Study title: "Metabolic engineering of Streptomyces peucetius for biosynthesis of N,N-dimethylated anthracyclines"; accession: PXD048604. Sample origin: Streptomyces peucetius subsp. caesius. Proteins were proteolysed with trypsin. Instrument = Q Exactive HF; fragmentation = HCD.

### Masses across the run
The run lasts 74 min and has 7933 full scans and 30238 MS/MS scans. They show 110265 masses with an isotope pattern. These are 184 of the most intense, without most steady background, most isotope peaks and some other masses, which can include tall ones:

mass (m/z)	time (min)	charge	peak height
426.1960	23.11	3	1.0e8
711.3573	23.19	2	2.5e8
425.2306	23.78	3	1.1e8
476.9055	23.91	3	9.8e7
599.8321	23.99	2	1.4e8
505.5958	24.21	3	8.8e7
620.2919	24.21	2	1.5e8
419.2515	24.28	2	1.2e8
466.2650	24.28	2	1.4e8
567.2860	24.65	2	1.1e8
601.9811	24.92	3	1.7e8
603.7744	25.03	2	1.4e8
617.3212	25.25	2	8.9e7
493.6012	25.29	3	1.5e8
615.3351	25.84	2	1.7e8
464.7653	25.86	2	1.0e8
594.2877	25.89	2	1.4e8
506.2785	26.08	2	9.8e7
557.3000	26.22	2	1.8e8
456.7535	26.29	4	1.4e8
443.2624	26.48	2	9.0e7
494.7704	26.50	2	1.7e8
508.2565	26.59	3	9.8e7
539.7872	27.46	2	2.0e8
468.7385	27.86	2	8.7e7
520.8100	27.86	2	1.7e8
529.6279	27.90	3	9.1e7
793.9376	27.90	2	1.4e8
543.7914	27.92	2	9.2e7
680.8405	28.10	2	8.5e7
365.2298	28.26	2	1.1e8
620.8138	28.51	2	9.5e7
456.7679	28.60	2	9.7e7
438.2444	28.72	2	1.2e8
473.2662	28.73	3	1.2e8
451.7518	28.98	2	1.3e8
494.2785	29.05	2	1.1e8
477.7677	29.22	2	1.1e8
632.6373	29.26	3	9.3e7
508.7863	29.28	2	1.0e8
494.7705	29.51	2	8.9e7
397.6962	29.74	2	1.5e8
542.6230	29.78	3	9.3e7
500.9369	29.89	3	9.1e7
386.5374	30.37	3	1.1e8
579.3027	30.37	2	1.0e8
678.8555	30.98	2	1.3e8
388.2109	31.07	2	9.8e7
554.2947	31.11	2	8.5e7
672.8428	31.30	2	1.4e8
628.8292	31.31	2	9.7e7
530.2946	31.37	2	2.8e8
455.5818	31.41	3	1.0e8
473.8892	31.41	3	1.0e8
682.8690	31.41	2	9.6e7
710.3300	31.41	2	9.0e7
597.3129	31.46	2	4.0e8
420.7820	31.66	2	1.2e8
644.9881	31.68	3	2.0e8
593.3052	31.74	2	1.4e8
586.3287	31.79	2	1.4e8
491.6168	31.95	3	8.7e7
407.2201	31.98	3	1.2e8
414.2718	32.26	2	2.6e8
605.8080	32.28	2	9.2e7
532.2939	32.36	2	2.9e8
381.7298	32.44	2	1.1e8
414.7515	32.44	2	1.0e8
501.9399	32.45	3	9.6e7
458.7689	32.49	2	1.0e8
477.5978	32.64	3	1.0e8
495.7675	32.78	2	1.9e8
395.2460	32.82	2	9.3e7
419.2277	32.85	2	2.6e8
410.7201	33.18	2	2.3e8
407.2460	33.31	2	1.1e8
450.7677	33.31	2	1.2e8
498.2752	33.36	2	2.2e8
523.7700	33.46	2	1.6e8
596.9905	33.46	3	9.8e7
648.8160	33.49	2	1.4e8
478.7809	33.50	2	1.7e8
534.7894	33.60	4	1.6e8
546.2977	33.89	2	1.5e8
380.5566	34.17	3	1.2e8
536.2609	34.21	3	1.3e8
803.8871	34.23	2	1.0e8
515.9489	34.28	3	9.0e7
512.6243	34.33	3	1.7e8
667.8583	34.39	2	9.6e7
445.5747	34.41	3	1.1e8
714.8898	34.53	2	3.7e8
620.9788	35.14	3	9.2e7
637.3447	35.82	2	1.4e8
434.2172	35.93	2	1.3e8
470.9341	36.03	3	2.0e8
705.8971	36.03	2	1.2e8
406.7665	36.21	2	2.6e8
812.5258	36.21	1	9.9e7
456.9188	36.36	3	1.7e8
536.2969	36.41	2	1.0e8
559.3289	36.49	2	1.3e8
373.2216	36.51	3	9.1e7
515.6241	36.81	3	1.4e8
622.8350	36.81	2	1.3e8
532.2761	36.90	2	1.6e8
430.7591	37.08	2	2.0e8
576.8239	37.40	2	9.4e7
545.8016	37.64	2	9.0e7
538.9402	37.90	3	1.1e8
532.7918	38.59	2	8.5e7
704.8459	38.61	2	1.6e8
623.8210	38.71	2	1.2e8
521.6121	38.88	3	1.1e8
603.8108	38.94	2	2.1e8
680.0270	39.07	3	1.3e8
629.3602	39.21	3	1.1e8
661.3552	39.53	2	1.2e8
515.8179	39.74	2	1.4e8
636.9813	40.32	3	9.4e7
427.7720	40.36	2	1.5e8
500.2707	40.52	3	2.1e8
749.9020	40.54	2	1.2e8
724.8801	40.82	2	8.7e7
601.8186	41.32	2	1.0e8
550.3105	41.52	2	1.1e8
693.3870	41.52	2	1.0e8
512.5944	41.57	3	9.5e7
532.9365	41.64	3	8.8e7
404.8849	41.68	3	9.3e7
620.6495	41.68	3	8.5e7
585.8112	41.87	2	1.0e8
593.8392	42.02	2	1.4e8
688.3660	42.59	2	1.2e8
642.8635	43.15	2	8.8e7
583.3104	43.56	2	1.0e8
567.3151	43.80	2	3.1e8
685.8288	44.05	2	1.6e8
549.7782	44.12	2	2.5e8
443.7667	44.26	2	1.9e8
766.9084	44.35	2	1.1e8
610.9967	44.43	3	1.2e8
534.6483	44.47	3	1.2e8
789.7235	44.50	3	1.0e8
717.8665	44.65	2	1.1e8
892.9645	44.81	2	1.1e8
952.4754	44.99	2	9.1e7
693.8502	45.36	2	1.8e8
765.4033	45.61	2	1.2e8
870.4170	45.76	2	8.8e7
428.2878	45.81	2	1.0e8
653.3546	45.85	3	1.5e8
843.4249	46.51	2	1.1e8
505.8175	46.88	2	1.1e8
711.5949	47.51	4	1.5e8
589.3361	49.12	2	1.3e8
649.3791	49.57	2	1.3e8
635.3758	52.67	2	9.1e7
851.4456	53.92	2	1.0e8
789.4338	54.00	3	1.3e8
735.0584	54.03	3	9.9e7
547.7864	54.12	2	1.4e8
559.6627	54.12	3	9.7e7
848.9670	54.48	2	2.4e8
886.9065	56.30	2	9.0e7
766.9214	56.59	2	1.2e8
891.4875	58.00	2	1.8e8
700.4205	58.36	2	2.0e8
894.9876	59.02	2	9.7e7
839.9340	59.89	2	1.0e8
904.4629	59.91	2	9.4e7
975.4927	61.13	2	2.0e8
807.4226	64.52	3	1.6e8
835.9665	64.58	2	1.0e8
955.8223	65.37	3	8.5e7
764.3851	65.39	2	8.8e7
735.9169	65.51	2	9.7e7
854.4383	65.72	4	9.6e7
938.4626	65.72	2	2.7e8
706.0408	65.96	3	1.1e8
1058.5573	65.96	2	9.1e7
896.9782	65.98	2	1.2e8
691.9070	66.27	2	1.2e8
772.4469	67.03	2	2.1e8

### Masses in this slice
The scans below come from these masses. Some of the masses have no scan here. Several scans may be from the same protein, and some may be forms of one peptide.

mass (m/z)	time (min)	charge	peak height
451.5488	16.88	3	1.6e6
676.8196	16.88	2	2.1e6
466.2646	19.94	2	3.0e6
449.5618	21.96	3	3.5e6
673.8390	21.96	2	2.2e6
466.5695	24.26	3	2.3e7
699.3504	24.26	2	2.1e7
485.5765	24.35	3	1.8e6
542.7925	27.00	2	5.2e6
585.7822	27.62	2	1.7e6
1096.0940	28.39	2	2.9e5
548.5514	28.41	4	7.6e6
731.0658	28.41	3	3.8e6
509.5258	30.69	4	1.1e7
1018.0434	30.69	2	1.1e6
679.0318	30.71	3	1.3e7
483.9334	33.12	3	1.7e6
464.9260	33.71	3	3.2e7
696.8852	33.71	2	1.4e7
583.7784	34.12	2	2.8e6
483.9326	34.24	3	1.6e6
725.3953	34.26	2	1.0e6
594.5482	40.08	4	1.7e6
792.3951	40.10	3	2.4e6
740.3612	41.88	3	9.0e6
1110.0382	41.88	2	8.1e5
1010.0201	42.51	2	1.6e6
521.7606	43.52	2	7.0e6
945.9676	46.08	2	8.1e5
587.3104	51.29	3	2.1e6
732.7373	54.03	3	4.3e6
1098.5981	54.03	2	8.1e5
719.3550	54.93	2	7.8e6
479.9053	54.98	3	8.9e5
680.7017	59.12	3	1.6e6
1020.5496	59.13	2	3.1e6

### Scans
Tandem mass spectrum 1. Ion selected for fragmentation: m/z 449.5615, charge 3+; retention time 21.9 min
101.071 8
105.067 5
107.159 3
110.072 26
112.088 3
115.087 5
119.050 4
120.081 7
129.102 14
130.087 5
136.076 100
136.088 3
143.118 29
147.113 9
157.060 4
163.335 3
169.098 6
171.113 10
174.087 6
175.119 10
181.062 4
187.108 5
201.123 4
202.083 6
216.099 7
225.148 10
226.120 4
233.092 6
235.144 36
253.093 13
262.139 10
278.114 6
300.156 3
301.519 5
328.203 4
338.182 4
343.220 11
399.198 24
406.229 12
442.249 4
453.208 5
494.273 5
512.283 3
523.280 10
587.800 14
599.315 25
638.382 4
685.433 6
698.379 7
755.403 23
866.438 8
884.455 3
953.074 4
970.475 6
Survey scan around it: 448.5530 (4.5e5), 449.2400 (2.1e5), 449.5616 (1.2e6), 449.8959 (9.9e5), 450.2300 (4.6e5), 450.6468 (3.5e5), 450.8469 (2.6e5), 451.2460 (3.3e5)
Candidate: VYNSQGVSIHDK
Reliability: almost certain
Source protein: DNA-directed RNA polymerase subunit beta' (rpoC, A0ABY6I9X6)
Fragment annotation:
101.071	Imm-Q
110.072	Imm-H
129.102	y1-H2O
130.087	y1-NH3
136.076	Imm-Y
147.113	y1
169.098	internal-VS-H2O
174.087	internal-NS-CO
187.108	internal-VS
201.123	internal-SI
202.083	internal-NS
216.099	internal-SQ
235.144	a2
253.093	internal-HD
262.139	y2
278.114	internal-YN
300.156	y5^2
338.182	internal-SIH
399.198	y3
453.208	internal-SIHD
494.273	y4-H2O
512.283	y4
599.315	y5
698.379	y6
755.403	y7
866.438	y8-NH3

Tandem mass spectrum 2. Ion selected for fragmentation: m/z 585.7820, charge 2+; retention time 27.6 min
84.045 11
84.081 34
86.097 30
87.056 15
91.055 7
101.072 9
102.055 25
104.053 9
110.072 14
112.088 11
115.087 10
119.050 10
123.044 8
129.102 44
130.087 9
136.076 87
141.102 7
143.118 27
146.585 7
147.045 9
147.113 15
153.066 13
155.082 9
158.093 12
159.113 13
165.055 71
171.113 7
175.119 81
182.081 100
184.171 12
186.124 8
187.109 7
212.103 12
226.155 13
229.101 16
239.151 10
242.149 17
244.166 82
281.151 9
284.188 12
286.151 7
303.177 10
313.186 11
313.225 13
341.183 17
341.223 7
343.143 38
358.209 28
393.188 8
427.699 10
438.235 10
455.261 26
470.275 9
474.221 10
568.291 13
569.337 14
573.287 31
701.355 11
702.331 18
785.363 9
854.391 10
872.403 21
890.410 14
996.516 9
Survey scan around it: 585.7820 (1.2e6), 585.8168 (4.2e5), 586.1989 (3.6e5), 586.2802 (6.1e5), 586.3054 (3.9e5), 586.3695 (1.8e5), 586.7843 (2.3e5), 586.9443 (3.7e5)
Candidate: KTEDVETSVY
Reliability: almost certain
Source protein: DNA-directed RNA polymerase subunit beta' (rpoC, A0ABY6I9X6)
Fragment annotation:
84.045	Imm-E-H2O
84.081	Imm-K-NH3
102.055	Imm-E
136.076	Imm-Y
182.081	y1
281.151	y2
341.183	b3-H2O
393.188	b7-H2O^2
474.221	b4
573.287	b5
702.331	b6
785.363	b7-H2O
872.403	b8-H2O
890.410	b8

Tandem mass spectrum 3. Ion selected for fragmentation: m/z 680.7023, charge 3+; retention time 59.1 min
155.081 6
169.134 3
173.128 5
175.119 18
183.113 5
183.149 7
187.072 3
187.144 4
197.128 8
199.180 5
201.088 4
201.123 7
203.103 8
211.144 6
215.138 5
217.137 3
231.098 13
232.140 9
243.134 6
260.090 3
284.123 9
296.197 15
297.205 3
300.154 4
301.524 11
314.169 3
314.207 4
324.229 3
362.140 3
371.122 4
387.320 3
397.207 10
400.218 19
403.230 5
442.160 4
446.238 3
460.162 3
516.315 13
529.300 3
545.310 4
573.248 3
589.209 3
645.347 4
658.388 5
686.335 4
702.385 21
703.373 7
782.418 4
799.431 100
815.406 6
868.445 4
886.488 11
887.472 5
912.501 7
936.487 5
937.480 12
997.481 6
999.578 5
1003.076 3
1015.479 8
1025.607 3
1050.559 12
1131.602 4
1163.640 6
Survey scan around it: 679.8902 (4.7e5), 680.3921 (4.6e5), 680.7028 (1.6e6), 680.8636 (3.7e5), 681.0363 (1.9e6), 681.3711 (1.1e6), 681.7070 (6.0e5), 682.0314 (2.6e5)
Candidate: VTIIESGDAELLPGELVER
Reliability: almost certain
Source protein: DNA-directed RNA polymerase subunit beta' (rpoC, A0ABY6I9X6)
Fragment annotation:
155.081	internal-PG
173.128	a2
175.119	y1
183.113	b2-H2O
183.149	internal-LP-CO
187.072	internal-DA
187.144	internal-TI-CO
197.128	internal-TI-H2O
201.088	internal-AE
201.123	b2
211.144	internal-LP
215.138	internal-TI
243.134	internal-IE
284.123	internal-PGE
296.197	b3-H2O
300.154	internal-GEL
314.169	internal-AEL
314.207	b3
324.229	internal-LLP
397.207	internal-LPGE
400.218	y7^2
403.230	y3
516.315	y4
645.347	y5
702.385	y6
799.431	y7
815.406	b8
868.445	b9-H2O
912.501	y8
997.481	b10-H2O
1015.479	b10
1025.607	y9
Likely also present: TEMLDLIVVDGR, 2+, precursor 680.86. Ions: b2 231.098, y2 232.140, b3 362.140, y4 446.238, y6 658.388, y9 999.578

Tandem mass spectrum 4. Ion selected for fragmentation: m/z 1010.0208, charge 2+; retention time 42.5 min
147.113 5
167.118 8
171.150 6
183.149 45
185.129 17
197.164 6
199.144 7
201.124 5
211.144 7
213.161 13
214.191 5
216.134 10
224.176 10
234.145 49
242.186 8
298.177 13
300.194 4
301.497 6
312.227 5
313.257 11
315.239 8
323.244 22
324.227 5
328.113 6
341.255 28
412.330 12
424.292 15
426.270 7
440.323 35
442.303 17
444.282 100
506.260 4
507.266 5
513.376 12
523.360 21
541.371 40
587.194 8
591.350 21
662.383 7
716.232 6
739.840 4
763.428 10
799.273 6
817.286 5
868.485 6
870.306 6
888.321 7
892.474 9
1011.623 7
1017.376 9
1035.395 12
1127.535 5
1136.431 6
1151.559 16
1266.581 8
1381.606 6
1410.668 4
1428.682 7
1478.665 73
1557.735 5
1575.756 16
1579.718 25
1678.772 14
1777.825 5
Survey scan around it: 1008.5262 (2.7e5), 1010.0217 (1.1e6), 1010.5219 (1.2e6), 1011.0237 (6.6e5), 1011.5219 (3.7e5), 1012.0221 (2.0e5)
Candidate: KIVVTPDDGSDETAFPISK
Reliability: about even
Other candidates: KLVVTPDDGSDETAFPISK - about even
Leucine and isoleucine cannot be told apart here.
Source protein: DNA-directed RNA polymerase subunit beta' (rpoC, A0ABY6I9X6)
Fragment annotation (best match):
147.113	y1
171.150	internal-VV-CO
183.149	internal-PI-CO
199.144	internal-VV
201.124	internal-VT
211.144	internal-PI
213.161	internal-IV
214.191	a2
216.134	y2-H2O
224.176	b2-H2O
234.145	y2
242.186	b2
298.177	internal-VTP
300.194	internal-VVT
312.227	internal-IVV
313.257	a3
323.244	b3-H2O
324.227	b3-NH3
328.113	internal-PDD
341.255	b3
412.330	a4
426.270	y4-H2O
440.323	b4
444.282	y4
513.376	a5
523.360	b5-H2O
541.371	b5
587.194	internal-PDDGSD
591.350	y5
662.383	y6
739.840	y14^2
763.428	y7
868.485	b8
892.474	y8
1151.559	y11
1266.581	y12
1381.606	y13
1410.668	b14-H2O
1428.682	b14
1478.665	y14
1557.735	b15-H2O
1575.756	b15
1579.718	y15
1678.772	y16
1777.825	y17

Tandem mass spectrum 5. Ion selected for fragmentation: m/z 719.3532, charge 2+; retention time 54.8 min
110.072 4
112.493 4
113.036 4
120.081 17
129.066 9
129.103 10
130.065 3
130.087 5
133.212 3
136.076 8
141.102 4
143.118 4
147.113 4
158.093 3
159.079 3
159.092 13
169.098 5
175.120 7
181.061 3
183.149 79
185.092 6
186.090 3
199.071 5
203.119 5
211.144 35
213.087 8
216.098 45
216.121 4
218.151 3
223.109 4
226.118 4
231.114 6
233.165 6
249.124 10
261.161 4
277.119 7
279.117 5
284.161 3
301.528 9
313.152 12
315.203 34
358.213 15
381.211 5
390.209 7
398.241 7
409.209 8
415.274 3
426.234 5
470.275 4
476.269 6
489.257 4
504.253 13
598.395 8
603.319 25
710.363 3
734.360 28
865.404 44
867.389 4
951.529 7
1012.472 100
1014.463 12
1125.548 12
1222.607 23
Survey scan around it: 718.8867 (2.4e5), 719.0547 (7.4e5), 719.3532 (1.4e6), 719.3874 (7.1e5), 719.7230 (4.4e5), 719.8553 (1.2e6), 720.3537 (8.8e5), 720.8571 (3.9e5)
Candidate: TNPIFMMVNSGAR
Reliability: almost certain
Source protein: DNA-directed RNA polymerase subunit beta' (rpoC, A0ABY6I9X6)
Fragment annotation:
120.081	Imm-F
129.066	internal-GA
158.093	y1-NH3
175.120	y1
183.149	internal-PI-CO
199.071	b2-NH3
211.144	internal-PI
216.098	b2
233.165	internal-IF-CO
261.161	internal-IF
279.117	internal-FM
313.152	b3
358.213	internal-PIF
390.209	y4
398.241	a4
409.209	b4-NH3
426.234	b4
504.253	y5
603.319	y6
734.360	y7
865.404	y8
1012.472	y9
1125.548	y10
1222.607	y11

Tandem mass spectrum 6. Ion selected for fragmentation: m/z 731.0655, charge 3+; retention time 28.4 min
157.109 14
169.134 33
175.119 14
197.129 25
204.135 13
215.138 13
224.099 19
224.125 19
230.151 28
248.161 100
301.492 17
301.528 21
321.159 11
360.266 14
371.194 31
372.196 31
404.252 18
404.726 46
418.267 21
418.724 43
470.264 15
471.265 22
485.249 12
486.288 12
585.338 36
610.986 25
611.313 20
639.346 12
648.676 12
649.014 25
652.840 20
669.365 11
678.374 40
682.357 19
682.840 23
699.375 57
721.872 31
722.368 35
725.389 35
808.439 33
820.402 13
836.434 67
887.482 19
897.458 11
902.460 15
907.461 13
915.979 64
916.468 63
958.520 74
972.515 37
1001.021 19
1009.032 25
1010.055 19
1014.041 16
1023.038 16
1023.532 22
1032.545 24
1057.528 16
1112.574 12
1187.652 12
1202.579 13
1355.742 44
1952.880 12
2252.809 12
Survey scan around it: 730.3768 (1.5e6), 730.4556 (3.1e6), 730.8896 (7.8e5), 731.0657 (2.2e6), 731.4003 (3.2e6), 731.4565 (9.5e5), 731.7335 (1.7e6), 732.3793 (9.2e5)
Candidate: RVVTEGGHPASGRPQLMGITK
Reliability: highly likely
Source protein: DNA-directed RNA polymerase subunit beta' (rpoC, A0ABY6I9X6)
Fragment annotation:
197.129	internal-IT-H2O
215.138	internal-IT
230.151	y2-H2O
248.161	y2
372.196	internal-ASGR
418.267	y4
418.724	b8^2
585.338	b5
652.840	b13^2
669.365	y13-H2O^2
678.374	y13^2
682.357	b7-NH3
699.375	b7
725.389	p-NH3^3
808.439	a8
836.434	b8
907.461	b18-NH3^2
915.979	b18^2
916.468	b9-NH3
972.515	b19^2
1009.032	y20-H2O^2
1014.041	b20-H2O^2
1023.038	b20^2
1023.532	b20^2 13C
1187.652	y11
1355.742	y13

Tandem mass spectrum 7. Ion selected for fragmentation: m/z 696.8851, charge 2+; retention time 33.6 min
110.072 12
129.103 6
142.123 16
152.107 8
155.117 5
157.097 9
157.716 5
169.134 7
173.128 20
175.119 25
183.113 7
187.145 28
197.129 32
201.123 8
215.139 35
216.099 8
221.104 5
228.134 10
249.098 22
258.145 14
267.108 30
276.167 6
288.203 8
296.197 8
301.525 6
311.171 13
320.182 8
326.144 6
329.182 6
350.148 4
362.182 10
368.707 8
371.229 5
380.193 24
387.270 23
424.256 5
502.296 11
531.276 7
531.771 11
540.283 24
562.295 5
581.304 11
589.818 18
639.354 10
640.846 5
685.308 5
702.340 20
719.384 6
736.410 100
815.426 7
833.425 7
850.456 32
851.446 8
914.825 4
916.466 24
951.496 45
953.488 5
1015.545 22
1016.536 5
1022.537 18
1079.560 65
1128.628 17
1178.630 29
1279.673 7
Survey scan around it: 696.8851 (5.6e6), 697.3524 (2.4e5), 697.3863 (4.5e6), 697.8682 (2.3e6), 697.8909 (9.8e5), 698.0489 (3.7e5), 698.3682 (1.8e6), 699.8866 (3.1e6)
Candidate: LTVGATNPHDVLR
Reliability: almost certain
Source protein: DNA-directed RNA polymerase subunit beta' (rpoC, A0ABY6I9X6)
Fragment annotation:
110.072	Imm-H
129.103	internal-VG-CO
157.097	internal-VG
173.128	internal-TV-CO
175.119	y1
183.113	internal-TV-H2O
187.145	a2
197.129	b2-H2O
201.123	internal-TV
215.139	b2
216.099	internal-TN
228.134	internal-VGA
258.145	internal-TVG
288.203	y2
296.197	b3-H2O
329.182	internal-TVGA
350.148	internal-PHD
368.707	y6^2
371.229	b4
387.270	y3
424.256	b5-H2O
502.296	y4
531.276	y10-H2O^2
531.771	y10-NH3^2
540.283	y10^2
562.295	internal-PHDVL
581.304	y11-NH3^2
589.818	y11^2
639.354	y5
719.384	y6-NH3
736.410	y6
833.425	y7-NH3
850.456	y7
951.496	y8
1022.537	y9
1079.560	y10
1178.630	y11
1279.673	y12
Likely also present: EHLVTLPAEETR, 2+, precursor 697.87. Ions: b2 267.108, y2 276.167, b3 380.193, y6 702.340, y7 815.426, y9 1015.545, y10 1128.628

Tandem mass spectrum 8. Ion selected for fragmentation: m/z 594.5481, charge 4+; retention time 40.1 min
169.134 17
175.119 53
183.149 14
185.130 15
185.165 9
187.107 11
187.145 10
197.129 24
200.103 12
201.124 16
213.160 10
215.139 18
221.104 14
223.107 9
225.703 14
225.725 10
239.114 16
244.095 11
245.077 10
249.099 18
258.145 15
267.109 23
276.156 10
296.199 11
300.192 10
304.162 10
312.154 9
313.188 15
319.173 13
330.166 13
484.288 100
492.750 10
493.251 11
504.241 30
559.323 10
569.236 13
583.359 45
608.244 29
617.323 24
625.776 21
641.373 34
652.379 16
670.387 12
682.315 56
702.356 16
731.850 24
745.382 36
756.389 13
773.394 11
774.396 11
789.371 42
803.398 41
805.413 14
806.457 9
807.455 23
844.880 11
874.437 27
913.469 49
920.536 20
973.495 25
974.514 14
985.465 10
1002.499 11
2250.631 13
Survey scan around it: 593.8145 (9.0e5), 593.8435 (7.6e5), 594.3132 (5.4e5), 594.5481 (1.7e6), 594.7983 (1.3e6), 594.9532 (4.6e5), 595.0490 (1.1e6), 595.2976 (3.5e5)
Candidate: RLVDVSQDVIIREEDC[+57.0215]GTDR
Reliability: almost certain
Source protein: DNA-directed RNA polymerase subunit beta' (rpoC, A0ABY6I9X6)
Fragment annotation:
175.119	y1
484.288	b4
569.236	y9^2
583.359	b5
608.244	y5
625.776	y10^2
652.379	b6-H2O
670.387	b6
682.315	y11^2
731.850	y12^2
789.371	y13^2
844.880	y14-NH3^2
913.469	b8

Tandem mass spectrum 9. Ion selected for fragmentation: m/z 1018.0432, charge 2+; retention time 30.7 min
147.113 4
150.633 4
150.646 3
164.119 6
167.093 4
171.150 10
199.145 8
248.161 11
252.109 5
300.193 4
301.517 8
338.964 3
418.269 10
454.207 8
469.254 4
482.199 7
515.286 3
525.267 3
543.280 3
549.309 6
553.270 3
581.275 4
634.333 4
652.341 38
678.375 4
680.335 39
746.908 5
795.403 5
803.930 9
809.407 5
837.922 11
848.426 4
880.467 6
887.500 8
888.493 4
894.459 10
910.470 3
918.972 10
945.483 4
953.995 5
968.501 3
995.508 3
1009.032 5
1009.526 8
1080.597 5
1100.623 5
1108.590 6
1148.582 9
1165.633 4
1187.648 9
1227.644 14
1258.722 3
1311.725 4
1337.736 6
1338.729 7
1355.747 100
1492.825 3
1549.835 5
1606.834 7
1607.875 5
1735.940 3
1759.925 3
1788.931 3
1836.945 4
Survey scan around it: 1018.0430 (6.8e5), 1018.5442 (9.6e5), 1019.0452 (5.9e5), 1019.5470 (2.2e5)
Against scan 6, the neutral mass is about 156.10 Da lighter. Shared peaks include that scan's y2, y4, y11, y13 and y13^2. Moved by the same mass, divided by the ion's charge: that scan's b7 to 543.280 (b6 here), b8 to 680.335 (b7 here), b18^2 to 837.922 (b17^2 here), b19^2 to 894.459 (b18^2 here).
Candidate: VVTEGGHPASGRPQLMGITK
Reliability: almost certain
Source protein: DNA-directed RNA polymerase subunit beta' (rpoC, A0ABY6I9X6)
Fragment annotation:
147.113	y1
171.150	a2
199.145	b2
248.161	y2
252.109	internal-GGH
300.193	b3
418.269	y4
469.254	internal-PASGR
515.286	a6
525.267	b6-H2O
543.280	b6
549.309	y5
652.341	a7
678.375	y13^2
680.335	b7
746.908	y14^2
795.403	y16-NH3^2
803.930	y16^2
809.407	b16^2
837.922	b17^2
848.426	b9
887.500	y8
894.459	b18^2
910.470	y18-NH3^2
918.972	y18^2
968.501	y19^2
1009.032	p-H2O^2
1009.526	p-NH3^2
1100.623	y10
1148.582	b12
1187.648	y11
1227.644	b13-H2O
1337.736	y13-H2O
1338.729	y13-NH3
1355.747	y13
1492.825	y14
1549.835	y15
1606.834	y16
1836.945	y18

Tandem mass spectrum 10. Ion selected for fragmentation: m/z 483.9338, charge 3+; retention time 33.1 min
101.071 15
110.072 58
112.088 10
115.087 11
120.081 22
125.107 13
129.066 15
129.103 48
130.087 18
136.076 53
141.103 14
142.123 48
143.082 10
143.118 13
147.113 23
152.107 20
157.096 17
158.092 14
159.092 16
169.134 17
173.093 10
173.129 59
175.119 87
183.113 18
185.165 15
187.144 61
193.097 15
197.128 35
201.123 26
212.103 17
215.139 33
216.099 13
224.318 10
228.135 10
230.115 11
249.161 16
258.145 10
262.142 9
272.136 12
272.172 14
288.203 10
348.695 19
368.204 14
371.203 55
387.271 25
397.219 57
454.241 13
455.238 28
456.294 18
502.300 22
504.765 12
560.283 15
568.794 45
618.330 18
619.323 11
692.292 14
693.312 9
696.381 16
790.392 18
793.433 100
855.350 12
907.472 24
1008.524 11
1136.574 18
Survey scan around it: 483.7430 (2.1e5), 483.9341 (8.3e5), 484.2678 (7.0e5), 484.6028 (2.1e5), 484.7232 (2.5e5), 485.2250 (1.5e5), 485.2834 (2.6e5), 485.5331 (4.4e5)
Relative to scan 7, the neutral mass is about 57.02 Da heavier. Recurring here: scan 7's b2, y1, y2, y3 and y4. Moved by the same mass, divided by the ion's charge: that scan's y5 to 696.381, y6 to 793.433, y6^2 to 397.219, y7 to 907.472, y8 to 1008.524.
Candidate: LTVGATNPH[+57.0215]DVLR
Reliability: more likely than not
Source protein: DNA-directed RNA polymerase subunit beta' (rpoC, A0ABY6I9X6), if the peptide is right
Fragment annotation:
101.071	internal-GA-CO
110.072	Imm-H
112.088	Imm-R-NH3
129.066	internal-GA
129.103	internal-VG-CO
157.096	internal-VG
158.092	y1-NH3
173.093	internal-AT
173.129	internal-TV-CO
175.119	y1
183.113	internal-TV-H2O
187.144	a2
197.128	b2-H2O
201.123	internal-TV
212.103	internal-NP
215.139	b2
216.099	internal-TN
228.135	internal-VGA
230.115	internal-GAT
258.145	internal-TVG
288.203	y2
348.695	y5^2
387.271	y3
397.219	y6^2
454.241	y7^2
502.300	y4
504.765	y8^2
560.283	y10-NH3^2
568.794	y10^2
618.330	y11^2
619.323	internal-PH[+57.0215]DVL
696.381	y5
793.433	y6
907.472	y7
1008.524	y8
1136.574	y10

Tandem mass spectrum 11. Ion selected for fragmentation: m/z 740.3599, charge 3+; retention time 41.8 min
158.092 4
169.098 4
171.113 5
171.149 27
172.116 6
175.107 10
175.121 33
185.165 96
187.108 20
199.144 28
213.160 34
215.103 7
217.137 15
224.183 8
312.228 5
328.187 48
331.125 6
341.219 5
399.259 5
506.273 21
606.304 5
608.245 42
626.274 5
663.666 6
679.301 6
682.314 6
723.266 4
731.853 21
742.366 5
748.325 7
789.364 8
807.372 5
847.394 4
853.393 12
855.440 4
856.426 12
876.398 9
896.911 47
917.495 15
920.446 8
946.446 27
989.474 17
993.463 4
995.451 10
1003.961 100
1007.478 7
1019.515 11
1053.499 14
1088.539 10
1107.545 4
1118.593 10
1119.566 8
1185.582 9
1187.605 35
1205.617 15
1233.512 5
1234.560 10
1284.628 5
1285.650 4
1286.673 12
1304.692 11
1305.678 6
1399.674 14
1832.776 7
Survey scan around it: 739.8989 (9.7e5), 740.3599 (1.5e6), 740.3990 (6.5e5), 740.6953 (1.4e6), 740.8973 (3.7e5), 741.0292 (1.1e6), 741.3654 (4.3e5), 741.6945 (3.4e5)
Compared with scan 8, the neutral mass is about 156.11 Da lighter. Shared peaks include that scan's y1, y5, y11^2, y12^2 and y13^2. Moved by the same mass: that scan's b4 to 328.187 (b3 here).
Candidate: LVDVSQDVIIREEDC[+57.0215]GTDR
Reliability: almost certain
Source protein: DNA-directed RNA polymerase subunit beta' (rpoC, A0ABY6I9X6)
Fragment annotation:
158.092	y1-NH3
169.098	internal-VS-H2O
175.121	y1
185.165	a2
187.108	internal-VS
213.160	b2
215.103	internal-VD
328.187	b3
331.125	internal-SQD
608.245	y5
682.314	y11^2
723.266	y6
731.853	y12^2
789.364	y13^2
853.393	y14^2
896.911	y15^2
946.446	y16^2
995.451	y17-NH3^2
1003.961	y17^2
1053.499	y18^2
1233.512	y10-NH3

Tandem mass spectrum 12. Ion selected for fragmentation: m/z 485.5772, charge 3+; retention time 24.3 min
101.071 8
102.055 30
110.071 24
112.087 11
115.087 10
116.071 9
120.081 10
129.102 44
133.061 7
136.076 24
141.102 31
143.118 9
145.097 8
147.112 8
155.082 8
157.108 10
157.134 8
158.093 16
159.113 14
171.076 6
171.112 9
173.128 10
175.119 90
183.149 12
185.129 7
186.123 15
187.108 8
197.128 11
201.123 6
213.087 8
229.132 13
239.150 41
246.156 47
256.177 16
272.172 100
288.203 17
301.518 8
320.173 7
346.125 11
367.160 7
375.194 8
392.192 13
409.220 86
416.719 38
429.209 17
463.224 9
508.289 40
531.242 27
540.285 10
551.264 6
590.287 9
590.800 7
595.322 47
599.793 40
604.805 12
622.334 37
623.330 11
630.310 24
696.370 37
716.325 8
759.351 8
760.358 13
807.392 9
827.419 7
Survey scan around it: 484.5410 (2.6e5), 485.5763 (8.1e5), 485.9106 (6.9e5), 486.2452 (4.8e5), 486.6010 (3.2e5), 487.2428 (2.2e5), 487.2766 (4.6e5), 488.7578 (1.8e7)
Candidate: [+57.0215]-KTEDVETSVYAR
Reliability: about even
Other candidates: K[+57.0215]TEDVETSVYAR - less likely; KTE[+57.0215]DVETSVYAR - less likely; KTED[+57.0215]VETSVYAR - less likely
Positional isomers that this scan does not fully resolve.
Source protein: DNA-directed RNA polymerase subunit beta' (rpoC, A0ABY6I9X6), if the peptide is right
Fragment annotation (best match):
102.055	Imm-E
112.087	Imm-R-NH3
136.076	Imm-Y
157.108	y1-H2O
158.093	y1-NH3
175.119	y1
186.123	b1
229.132	y2-NH3
246.156	y2
346.125	internal-TED
392.192	y3-NH3
409.220	y3
508.289	y4
531.242	b4
595.322	y5
630.310	b5
696.370	y6
759.351	b6

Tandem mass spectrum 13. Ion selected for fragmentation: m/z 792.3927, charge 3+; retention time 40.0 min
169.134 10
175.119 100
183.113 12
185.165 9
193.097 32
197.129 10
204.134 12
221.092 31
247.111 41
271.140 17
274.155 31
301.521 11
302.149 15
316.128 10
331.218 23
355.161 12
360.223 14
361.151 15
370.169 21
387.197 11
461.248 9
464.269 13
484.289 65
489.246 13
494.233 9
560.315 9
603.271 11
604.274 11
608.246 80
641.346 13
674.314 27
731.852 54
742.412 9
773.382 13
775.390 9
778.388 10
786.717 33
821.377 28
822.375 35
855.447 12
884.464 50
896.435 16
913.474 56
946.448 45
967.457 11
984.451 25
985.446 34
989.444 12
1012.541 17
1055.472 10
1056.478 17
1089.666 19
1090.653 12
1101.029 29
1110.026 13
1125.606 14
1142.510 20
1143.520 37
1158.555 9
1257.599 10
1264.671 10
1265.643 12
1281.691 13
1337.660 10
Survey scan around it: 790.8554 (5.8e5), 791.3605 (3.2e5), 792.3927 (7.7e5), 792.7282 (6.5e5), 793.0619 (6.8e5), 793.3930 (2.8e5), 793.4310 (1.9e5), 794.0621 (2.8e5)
The same neutral mass as scan 8, at another charge and at about the same time. Shared peaks include that scan's b4, b8, y1, y5 and y12^2.
Candidate: RLVDVSQDVIIREEDC[+57.0215]GTDR
Reliability: highly likely
Source protein: DNA-directed RNA polymerase subunit beta' (rpoC, A0ABY6I9X6)
Fragment annotation:
175.119	y1
484.289	b4
608.246	y5
731.852	y12^2
786.717	p-NH3^3
884.464	b15^2
913.474	b8
946.448	y16^2
1012.541	b9
1101.029	b19^2
1110.026	y19^2

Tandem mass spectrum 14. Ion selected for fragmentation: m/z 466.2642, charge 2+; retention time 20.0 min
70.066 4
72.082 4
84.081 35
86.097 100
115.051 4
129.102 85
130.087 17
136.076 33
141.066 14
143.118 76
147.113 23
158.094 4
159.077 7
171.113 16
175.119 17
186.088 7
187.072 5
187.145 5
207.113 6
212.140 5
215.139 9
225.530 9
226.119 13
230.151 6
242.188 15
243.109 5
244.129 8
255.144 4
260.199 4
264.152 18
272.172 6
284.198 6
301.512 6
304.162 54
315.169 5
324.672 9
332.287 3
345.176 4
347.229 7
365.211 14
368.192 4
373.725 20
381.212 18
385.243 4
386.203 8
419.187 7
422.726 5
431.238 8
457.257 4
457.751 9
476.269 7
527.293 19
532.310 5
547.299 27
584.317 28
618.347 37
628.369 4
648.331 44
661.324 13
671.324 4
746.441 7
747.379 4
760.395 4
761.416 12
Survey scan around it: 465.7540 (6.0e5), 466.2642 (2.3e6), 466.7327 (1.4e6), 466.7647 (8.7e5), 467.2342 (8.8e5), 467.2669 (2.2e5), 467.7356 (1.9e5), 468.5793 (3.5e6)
Candidate: GLITKDER
Reliability: almost certain
Source protein: DNA-directed RNA polymerase subunit beta' (rpoC, A0ABY6I9X6)
Fragment annotation:
84.081	Imm-K-NH3
86.097	Imm-L/I
143.118	a2
158.094	y1-NH3
171.113	b2
175.119	y1
284.198	b3
304.162	y2
324.672	y5^2
345.176	internal-TKD
381.212	y6^2
385.243	b4
419.187	y3
457.257	p-H2O^2
457.751	p-NH3^2
628.369	b6
648.331	y5
761.416	y6
Likely also present: GGAYGPGTPR, 2+, precursor 466.73. Ions: b2 115.051, b3 186.088, y2 272.172, y5 527.293, y6 584.317, y7 747.379

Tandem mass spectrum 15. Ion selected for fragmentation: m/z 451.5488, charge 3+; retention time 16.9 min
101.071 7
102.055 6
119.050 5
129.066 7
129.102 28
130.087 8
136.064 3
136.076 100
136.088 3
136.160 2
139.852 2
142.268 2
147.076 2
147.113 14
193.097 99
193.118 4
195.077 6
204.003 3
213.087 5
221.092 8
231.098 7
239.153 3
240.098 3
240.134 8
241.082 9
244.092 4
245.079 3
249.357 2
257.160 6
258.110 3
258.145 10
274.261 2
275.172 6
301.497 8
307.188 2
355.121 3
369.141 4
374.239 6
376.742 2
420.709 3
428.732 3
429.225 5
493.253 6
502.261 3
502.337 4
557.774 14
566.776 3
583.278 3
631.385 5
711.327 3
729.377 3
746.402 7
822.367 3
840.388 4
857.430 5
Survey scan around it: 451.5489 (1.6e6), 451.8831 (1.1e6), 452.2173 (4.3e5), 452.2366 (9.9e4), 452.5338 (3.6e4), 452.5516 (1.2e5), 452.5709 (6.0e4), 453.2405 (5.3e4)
Candidate: GYEEQDEKVQK
Reliability: almost certain
Source protein: DNA-directed RNA polymerase subunit beta' (rpoC, A0ABY6I9X6)
Fragment annotation:
101.071	Imm-Q
102.055	Imm-E
129.102	y1-H2O
130.087	y1-NH3
136.076	Imm-Y
147.113	y1
193.097	a2
221.092	b2
240.098	internal-EQ-H2O
244.092	internal-QD
245.079	internal-DE
257.160	y2-H2O
258.110	internal-EQ
258.145	y2-NH3
275.172	y2
307.188	y5-H2O^2
374.239	y3
428.732	y7-H2O^2
429.225	y7-NH3^2
493.253	y8-H2O^2
502.261	y8^2
502.337	y4
557.774	y9-H2O^2
566.776	y9^2
631.385	y5
729.377	y6-NH3
746.402	y6
857.430	y7-NH3

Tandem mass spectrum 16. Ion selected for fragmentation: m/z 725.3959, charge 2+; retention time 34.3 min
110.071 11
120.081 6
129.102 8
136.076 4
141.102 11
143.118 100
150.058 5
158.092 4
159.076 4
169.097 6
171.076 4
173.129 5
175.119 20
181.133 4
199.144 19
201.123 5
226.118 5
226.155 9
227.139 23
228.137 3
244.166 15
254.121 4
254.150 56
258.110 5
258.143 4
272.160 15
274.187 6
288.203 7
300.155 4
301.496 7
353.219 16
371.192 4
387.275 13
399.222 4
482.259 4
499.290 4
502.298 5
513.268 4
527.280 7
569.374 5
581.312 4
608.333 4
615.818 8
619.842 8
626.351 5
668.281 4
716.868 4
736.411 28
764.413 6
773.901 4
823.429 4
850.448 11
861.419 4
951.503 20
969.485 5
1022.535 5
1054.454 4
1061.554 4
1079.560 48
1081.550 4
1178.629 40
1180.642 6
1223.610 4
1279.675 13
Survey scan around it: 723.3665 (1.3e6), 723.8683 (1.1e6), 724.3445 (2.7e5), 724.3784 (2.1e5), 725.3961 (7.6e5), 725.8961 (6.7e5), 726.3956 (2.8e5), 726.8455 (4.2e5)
Against scan 7, the neutral mass is about 57.02 Da heavier. Recurring here: scan 7's y4, y6, y7, y8, y9, y10, y11 and y12. Shifted by that mass: that scan's b2 to 272.160.
Candidate: [+57.0215]-LTVGATNPHDVLR
Reliability: highly likely
Source protein: DNA-directed RNA polymerase subunit beta' (rpoC, A0ABY6I9X6)
Fragment annotation:
110.071	Imm-H
143.118	a1
158.092	y1-NH3
173.129	internal-TV-CO
175.119	y1
201.123	internal-TV
244.166	a2
254.150	b2-H2O
258.143	internal-TVG
272.160	b2
288.203	y2
353.219	b3-H2O
387.275	y3
499.290	b5
502.298	y4
736.411	y6
850.448	y7
951.503	y8
1022.535	y9
1061.554	y10-H2O
1079.560	y10
1178.629	y11
1279.675	y12

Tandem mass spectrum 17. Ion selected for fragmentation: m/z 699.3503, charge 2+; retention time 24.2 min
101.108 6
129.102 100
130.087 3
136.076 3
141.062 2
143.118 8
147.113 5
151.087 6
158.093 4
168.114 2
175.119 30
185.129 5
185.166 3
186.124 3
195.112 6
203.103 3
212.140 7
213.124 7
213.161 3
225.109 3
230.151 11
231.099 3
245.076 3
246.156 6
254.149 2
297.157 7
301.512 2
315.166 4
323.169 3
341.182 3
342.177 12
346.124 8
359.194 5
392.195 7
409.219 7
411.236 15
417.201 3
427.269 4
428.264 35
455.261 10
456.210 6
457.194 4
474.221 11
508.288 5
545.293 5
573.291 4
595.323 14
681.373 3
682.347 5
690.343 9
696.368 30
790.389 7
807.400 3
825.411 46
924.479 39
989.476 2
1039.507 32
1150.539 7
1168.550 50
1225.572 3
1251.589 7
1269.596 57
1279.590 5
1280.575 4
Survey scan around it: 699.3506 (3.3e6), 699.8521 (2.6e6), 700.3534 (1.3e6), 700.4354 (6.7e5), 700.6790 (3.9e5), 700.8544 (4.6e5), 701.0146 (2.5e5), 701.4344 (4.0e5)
Against scan 2, this peptide measures about 227.14 Da heavier. The peaks in common include that scan's b4 and b5. Moved by the same mass: scan 2's y1 to 409.219 (y3 here), y2 to 508.288 (y4 here).
Candidate: KTEDVETSVYAR
Reliability: almost certain
Source protein: DNA-directed RNA polymerase subunit beta' (rpoC, A0ABY6I9X6)
Fragment annotation:
101.108	a1
136.076	Imm-Y
158.093	y1-NH3
175.119	y1
203.103	internal-TE-CO
212.140	b2-H2O
213.124	b2-NH3
230.151	b2
231.099	internal-TE
245.076	internal-ED
246.156	y2
341.182	b3-H2O
346.124	internal-TED
359.194	b3
392.195	y3-NH3
409.219	y3
417.201	internal-VETS
456.210	b4-H2O
457.194	b4-NH3
474.221	b4
508.288	y4
545.293	a5
573.291	b5
595.323	y5
690.343	p-H2O^2
696.368	y6
807.400	y7-H2O
825.411	y7
924.479	y8
989.476	b9
1039.507	y9
1150.539	y10-H2O
1168.550	y10
1251.589	y11-H2O
1269.596	y11

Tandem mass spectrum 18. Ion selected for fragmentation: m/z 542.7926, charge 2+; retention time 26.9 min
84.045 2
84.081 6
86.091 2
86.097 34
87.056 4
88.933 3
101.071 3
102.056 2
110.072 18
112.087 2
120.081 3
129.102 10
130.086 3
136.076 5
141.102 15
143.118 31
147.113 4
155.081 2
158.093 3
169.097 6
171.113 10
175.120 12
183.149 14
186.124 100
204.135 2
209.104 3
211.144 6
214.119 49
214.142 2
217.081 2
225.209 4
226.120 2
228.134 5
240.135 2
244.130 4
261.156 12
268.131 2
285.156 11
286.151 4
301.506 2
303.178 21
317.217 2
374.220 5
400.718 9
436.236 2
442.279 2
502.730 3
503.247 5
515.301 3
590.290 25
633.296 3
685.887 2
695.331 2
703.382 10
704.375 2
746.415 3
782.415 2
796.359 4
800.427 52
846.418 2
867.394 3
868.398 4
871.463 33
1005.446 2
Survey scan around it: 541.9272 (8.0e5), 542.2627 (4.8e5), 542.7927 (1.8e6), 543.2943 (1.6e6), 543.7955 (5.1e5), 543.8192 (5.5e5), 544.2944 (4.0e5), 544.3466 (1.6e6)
Candidate: [+57.0215]-GVAPISEAAGR
Reliability: more likely than not
Source protein: DNA-directed RNA polymerase subunit beta' (rpoC, A0ABY6I9X6), if the peptide is right
Fragment annotation:
84.045	Imm-E-H2O
86.097	Imm-L/I
87.056	a1
102.056	Imm-E
112.087	Imm-R-NH3
141.102	internal-AP-CO
143.118	internal-VA-CO
158.093	y1-NH3
169.097	internal-AP
171.113	internal-VA
175.120	y1
183.149	internal-PI-CO
186.124	a2
211.144	internal-PI
214.119	b2
217.081	internal-SE
285.156	b3
286.151	y3-NH3
303.178	y3
374.220	y4
400.718	y8^2
436.236	y9^2
590.290	y6
703.382	y7
782.415	b8
800.427	y8
871.463	y9

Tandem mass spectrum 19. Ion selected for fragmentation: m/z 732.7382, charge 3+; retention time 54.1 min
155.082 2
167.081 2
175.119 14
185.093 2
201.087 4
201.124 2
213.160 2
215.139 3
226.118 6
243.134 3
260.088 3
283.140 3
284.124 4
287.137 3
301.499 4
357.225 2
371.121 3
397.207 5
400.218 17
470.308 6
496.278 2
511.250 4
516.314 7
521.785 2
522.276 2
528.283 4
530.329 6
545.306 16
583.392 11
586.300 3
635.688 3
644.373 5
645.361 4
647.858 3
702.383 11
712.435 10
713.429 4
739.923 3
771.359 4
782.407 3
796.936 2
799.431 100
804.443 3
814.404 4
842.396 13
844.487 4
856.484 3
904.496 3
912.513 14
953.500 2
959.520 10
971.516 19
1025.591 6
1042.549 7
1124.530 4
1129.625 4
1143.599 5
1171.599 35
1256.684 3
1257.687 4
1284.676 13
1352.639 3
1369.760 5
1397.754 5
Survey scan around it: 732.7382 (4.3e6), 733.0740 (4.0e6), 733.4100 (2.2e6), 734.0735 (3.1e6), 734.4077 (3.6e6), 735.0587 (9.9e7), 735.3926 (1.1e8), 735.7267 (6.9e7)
Against scan 3, the neutral mass is about 156.11 Da heavier. The peaks in common include that scan's y1, y4, y5, y6, y7, y7^2, y8 and y9. Shifted by that mass: scan 3's b2 to 357.225 (b3 here), b3 to 470.308 (b4 here), b8 to 971.516 (b9 here), b10 to 1171.599 (b11 here).
Candidate: RVTIIESGDAELLPGELVER
Reliability: almost certain
Source protein: DNA-directed RNA polymerase subunit beta' (rpoC, A0ABY6I9X6)
Fragment annotation:
155.082	internal-PG
175.119	y1
201.087	internal-AE
201.124	internal-VT
213.160	internal-LV
215.139	internal-TI
243.134	internal-IE
260.088	internal-SGD
284.124	internal-PGE
287.137	y2-NH3
357.225	b3
397.207	internal-LPGE
400.218	y7^2
470.308	b4
496.278	internal-PGELV
516.314	y4
521.785	b10^2
583.392	b5
586.300	b11^2
645.361	y5
702.383	y6
712.435	b6
782.407	y7-NH3
799.431	y7
856.484	b8
912.513	y8
953.500	b9-H2O
971.516	b9
1025.591	y9
1042.549	b10
1143.599	a11
1171.599	b11
1256.684	a12
1257.687	a12 13C
1284.676	b12
1369.760	a13
1397.754	b13

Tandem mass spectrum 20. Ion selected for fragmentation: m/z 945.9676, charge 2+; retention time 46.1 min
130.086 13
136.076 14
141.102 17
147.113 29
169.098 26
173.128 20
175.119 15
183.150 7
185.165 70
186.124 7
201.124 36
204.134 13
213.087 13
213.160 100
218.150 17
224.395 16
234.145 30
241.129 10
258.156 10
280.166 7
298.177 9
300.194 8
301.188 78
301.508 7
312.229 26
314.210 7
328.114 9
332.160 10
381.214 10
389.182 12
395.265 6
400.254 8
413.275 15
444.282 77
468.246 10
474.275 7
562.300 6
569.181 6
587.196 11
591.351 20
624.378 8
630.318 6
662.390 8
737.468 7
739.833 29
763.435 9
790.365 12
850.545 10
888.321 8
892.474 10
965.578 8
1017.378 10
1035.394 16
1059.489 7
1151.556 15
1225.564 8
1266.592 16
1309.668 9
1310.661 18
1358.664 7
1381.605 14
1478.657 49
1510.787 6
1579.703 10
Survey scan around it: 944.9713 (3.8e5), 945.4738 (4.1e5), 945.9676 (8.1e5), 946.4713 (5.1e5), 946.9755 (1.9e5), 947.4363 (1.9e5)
Candidate: IVVTPDDGSDETAFPISK
Reliability: about even
Other candidates: LVVTPDDGSDETAFPISK - about even
Leucine and isoleucine cannot be told apart here.
Source protein: DNA-directed RNA polymerase subunit beta' (rpoC, A0ABY6I9X6)
Fragment annotation (best match):
130.086	y1-NH3
147.113	y1
173.128	internal-VT-CO
185.165	a2
201.124	internal-VT
213.087	internal-PD
213.160	b2
234.145	y2
280.166	internal-VTP-H2O
298.177	internal-VTP
300.194	internal-VVT
312.229	b3
328.114	internal-PDD
395.265	b4-H2O
413.275	b4
444.282	y4
587.196	internal-PDDGSD
591.351	y5
662.390	y6
739.833	y14^2
763.435	y7
790.365	y15^2
892.474	y8
1151.556	y11
1266.592	y12
1381.605	y13
1478.657	y14
1579.703	y15
Likely also present: TRPAVVLLNDDDLSYAK, 2+, precursor 945.50. Ions: y2 218.150, b2 258.156, y3 381.214, y4 468.246, b7 737.468, b12 1309.668

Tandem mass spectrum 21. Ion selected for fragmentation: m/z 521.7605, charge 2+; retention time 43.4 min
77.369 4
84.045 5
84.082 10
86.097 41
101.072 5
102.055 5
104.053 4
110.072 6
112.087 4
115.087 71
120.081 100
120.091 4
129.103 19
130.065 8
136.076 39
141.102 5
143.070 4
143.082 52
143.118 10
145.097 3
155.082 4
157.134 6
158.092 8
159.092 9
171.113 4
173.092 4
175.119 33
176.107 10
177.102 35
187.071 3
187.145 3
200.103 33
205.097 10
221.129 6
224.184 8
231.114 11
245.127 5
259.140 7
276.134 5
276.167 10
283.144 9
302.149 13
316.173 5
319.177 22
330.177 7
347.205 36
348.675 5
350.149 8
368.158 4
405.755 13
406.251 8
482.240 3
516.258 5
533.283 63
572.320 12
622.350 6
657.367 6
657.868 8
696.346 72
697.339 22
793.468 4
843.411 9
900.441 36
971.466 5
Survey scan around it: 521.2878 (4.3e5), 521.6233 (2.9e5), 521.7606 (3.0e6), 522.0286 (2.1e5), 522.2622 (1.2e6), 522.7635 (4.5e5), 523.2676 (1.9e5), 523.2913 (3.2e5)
Candidate: AAGFYWATR
Reliability: almost certain
Source protein: DNA-directed RNA polymerase subunit beta' (rpoC, A0ABY6I9X6)
Fragment annotation:
112.087	Imm-R-NH3
115.087	a2
120.081	Imm-F
136.076	Imm-Y
143.082	b2
145.097	internal-AT-CO
155.082	internal-AT-H2O
158.092	y1-NH3
159.092	Imm-W
173.092	internal-AT
175.119	y1
177.102	internal-GF-CO
200.103	b3
205.097	internal-GF
259.140	y2-NH3
276.134	internal-AGF
276.167	y2
330.177	y3-NH3
347.205	y3
348.675	y5^2
350.149	internal-YW
368.158	internal-GFY
516.258	y4-NH3
533.283	y4
696.346	y5
843.411	y6
900.441	y7
971.466	y8

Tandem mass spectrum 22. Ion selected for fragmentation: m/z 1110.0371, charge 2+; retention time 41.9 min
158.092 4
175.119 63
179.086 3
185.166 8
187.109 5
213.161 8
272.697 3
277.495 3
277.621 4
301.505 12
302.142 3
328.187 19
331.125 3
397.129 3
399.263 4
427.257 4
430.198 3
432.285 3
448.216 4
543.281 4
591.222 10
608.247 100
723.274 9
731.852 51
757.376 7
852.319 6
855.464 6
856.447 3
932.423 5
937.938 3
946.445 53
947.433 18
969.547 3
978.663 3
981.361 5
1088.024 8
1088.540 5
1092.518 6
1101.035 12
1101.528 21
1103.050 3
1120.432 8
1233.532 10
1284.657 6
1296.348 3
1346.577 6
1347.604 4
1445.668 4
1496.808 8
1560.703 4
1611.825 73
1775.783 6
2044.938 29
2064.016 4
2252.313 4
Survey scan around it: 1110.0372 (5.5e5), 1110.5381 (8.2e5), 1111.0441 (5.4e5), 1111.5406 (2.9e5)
Same neutral mass as scan 11, in a different charge state and at about the same time. Recurring here: scan 11's b2, b3, y1, y5, y6, y12^2 and y16^2.
Candidate: LVDVSQDVIIREEDC[+57.0215]GTDR
Reliability: almost certain
Source protein: DNA-directed RNA polymerase subunit beta' (rpoC, A0ABY6I9X6)
Fragment annotation:
158.092	y1-NH3
175.119	y1
185.166	a2
187.109	internal-VS
213.161	b2
328.187	b3
331.125	internal-SQD
399.263	a4
427.257	b4
448.216	y4
591.222	y5-NH3
608.247	y5
723.274	y6
731.852	y12^2
757.376	b7
852.319	y7
856.447	b8
937.938	y16-NH3^2
946.445	y16^2
981.361	y8
1101.035	p-H2O^2
1101.528	p-NH3^2
1120.432	y9-NH3
1233.532	y10-NH3
1445.668	y12-NH3
1496.808	b13
1560.703	y13-NH3
1611.825	b14
1775.783	y15-NH3
2044.938	b18

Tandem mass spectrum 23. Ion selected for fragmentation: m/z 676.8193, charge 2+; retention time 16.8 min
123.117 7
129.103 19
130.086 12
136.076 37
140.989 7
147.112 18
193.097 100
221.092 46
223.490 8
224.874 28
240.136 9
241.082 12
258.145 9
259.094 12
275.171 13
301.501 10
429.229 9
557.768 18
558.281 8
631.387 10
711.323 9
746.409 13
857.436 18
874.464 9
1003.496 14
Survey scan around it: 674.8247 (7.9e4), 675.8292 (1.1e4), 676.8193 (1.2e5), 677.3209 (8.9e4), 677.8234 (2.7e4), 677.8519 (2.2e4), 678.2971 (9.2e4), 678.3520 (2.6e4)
Same neutral mass as scan 15, in a different charge state and at about the same time. The peaks in common include that scan's b2, y1, y2, y5 and y6.
Candidate: GYEEQDEKVQK
Reliability: almost certain
Source protein: DNA-directed RNA polymerase subunit beta' (rpoC, A0ABY6I9X6)
Fragment annotation:
129.103	y1-H2O
130.086	y1-NH3
136.076	Imm-Y
147.112	y1
193.097	a2
221.092	b2
241.082	internal-EE-H2O
258.145	y2-NH3
259.094	internal-EE
275.171	y2
429.229	y7-NH3^2
557.768	y9-H2O^2
631.387	y5
746.409	y6
857.436	y7-NH3
874.464	y7
1003.496	y8

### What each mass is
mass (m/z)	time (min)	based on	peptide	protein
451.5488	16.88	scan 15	GYEEQDEKVQK	rpoC
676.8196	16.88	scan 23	GYEEQDEKVQK	rpoC
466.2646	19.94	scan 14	GLITKDER	rpoC
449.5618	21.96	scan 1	VYNSQGVSIHDK	rpoC
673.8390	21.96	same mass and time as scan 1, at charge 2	VYNSQGVSIHDK	rpoC
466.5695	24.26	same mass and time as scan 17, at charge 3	KTEDVETSVYAR	rpoC
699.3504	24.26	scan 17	KTEDVETSVYAR	rpoC
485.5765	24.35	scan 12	[+57.0215]-KTEDVETSVYAR (only a guess)	rpoC, if the peptide is right
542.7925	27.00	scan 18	[+57.0215]-GVAPISEAAGR (uncertain)	rpoC, if the peptide is right
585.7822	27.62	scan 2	KTEDVETSVY	rpoC
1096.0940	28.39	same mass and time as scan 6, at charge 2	RVVTEGGHPASGRPQLMGITK	rpoC
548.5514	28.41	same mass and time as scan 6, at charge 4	RVVTEGGHPASGRPQLMGITK	rpoC
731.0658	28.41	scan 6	RVVTEGGHPASGRPQLMGITK	rpoC
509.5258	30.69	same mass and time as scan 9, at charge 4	VVTEGGHPASGRPQLMGITK	rpoC
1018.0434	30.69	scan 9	VVTEGGHPASGRPQLMGITK	rpoC
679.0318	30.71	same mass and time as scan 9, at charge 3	VVTEGGHPASGRPQLMGITK	rpoC
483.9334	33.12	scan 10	LTVGATNPH[+57.0215]DVLR (uncertain)	rpoC, if the peptide is right
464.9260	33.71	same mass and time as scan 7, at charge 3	LTVGATNPHDVLR	rpoC
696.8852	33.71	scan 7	LTVGATNPHDVLR	rpoC
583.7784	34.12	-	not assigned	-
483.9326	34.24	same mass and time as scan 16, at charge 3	[+57.0215]-LTVGATNPHDVLR	rpoC
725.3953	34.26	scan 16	[+57.0215]-LTVGATNPHDVLR	rpoC
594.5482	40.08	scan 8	RLVDVSQDVIIREEDC[+57.0215]GTDR	rpoC
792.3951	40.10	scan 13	RLVDVSQDVIIREEDC[+57.0215]GTDR	rpoC
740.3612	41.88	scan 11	LVDVSQDVIIREEDC[+57.0215]GTDR	rpoC
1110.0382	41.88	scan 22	LVDVSQDVIIREEDC[+57.0215]GTDR	rpoC
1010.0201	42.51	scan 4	KIVVTPDDGSDETAFPISK (I or L uncertain)	rpoC
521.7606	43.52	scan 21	AAGFYWATR	rpoC
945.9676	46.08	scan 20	IVVTPDDGSDETAFPISK (I or L uncertain)	rpoC
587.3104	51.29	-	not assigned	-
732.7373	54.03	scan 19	RVTIIESGDAELLPGELVER	rpoC
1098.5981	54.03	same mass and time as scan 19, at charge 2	RVTIIESGDAELLPGELVER	rpoC
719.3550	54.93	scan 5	TNPIFMMVNSGAR	rpoC
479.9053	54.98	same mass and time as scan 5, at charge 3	TNPIFMMVNSGAR	rpoC
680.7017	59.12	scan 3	VTIIESGDAELLPGELVER	rpoC
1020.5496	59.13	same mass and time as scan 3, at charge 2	VTIIESGDAELLPGELVER	rpoC

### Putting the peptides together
- Scans 1, 2, 3, 4, 5, 6, 7, 8, 9, 11, 13, 14, 15, 16, 17, 19, 20, 21, 22 and 23: 16 peptides of DNA-directed RNA polymerase subunit beta' (rpoC, A0ABY6I9X6). These scans cover residues 713-721, 743-753, 758-765, 791-803, 871-890, 907-918, 1058-1076, 1094-1106, 1124-1135, 1147-1166 and 1175-1195 of its 1299 residues. Scans 10, 12 and 18 may belong here too.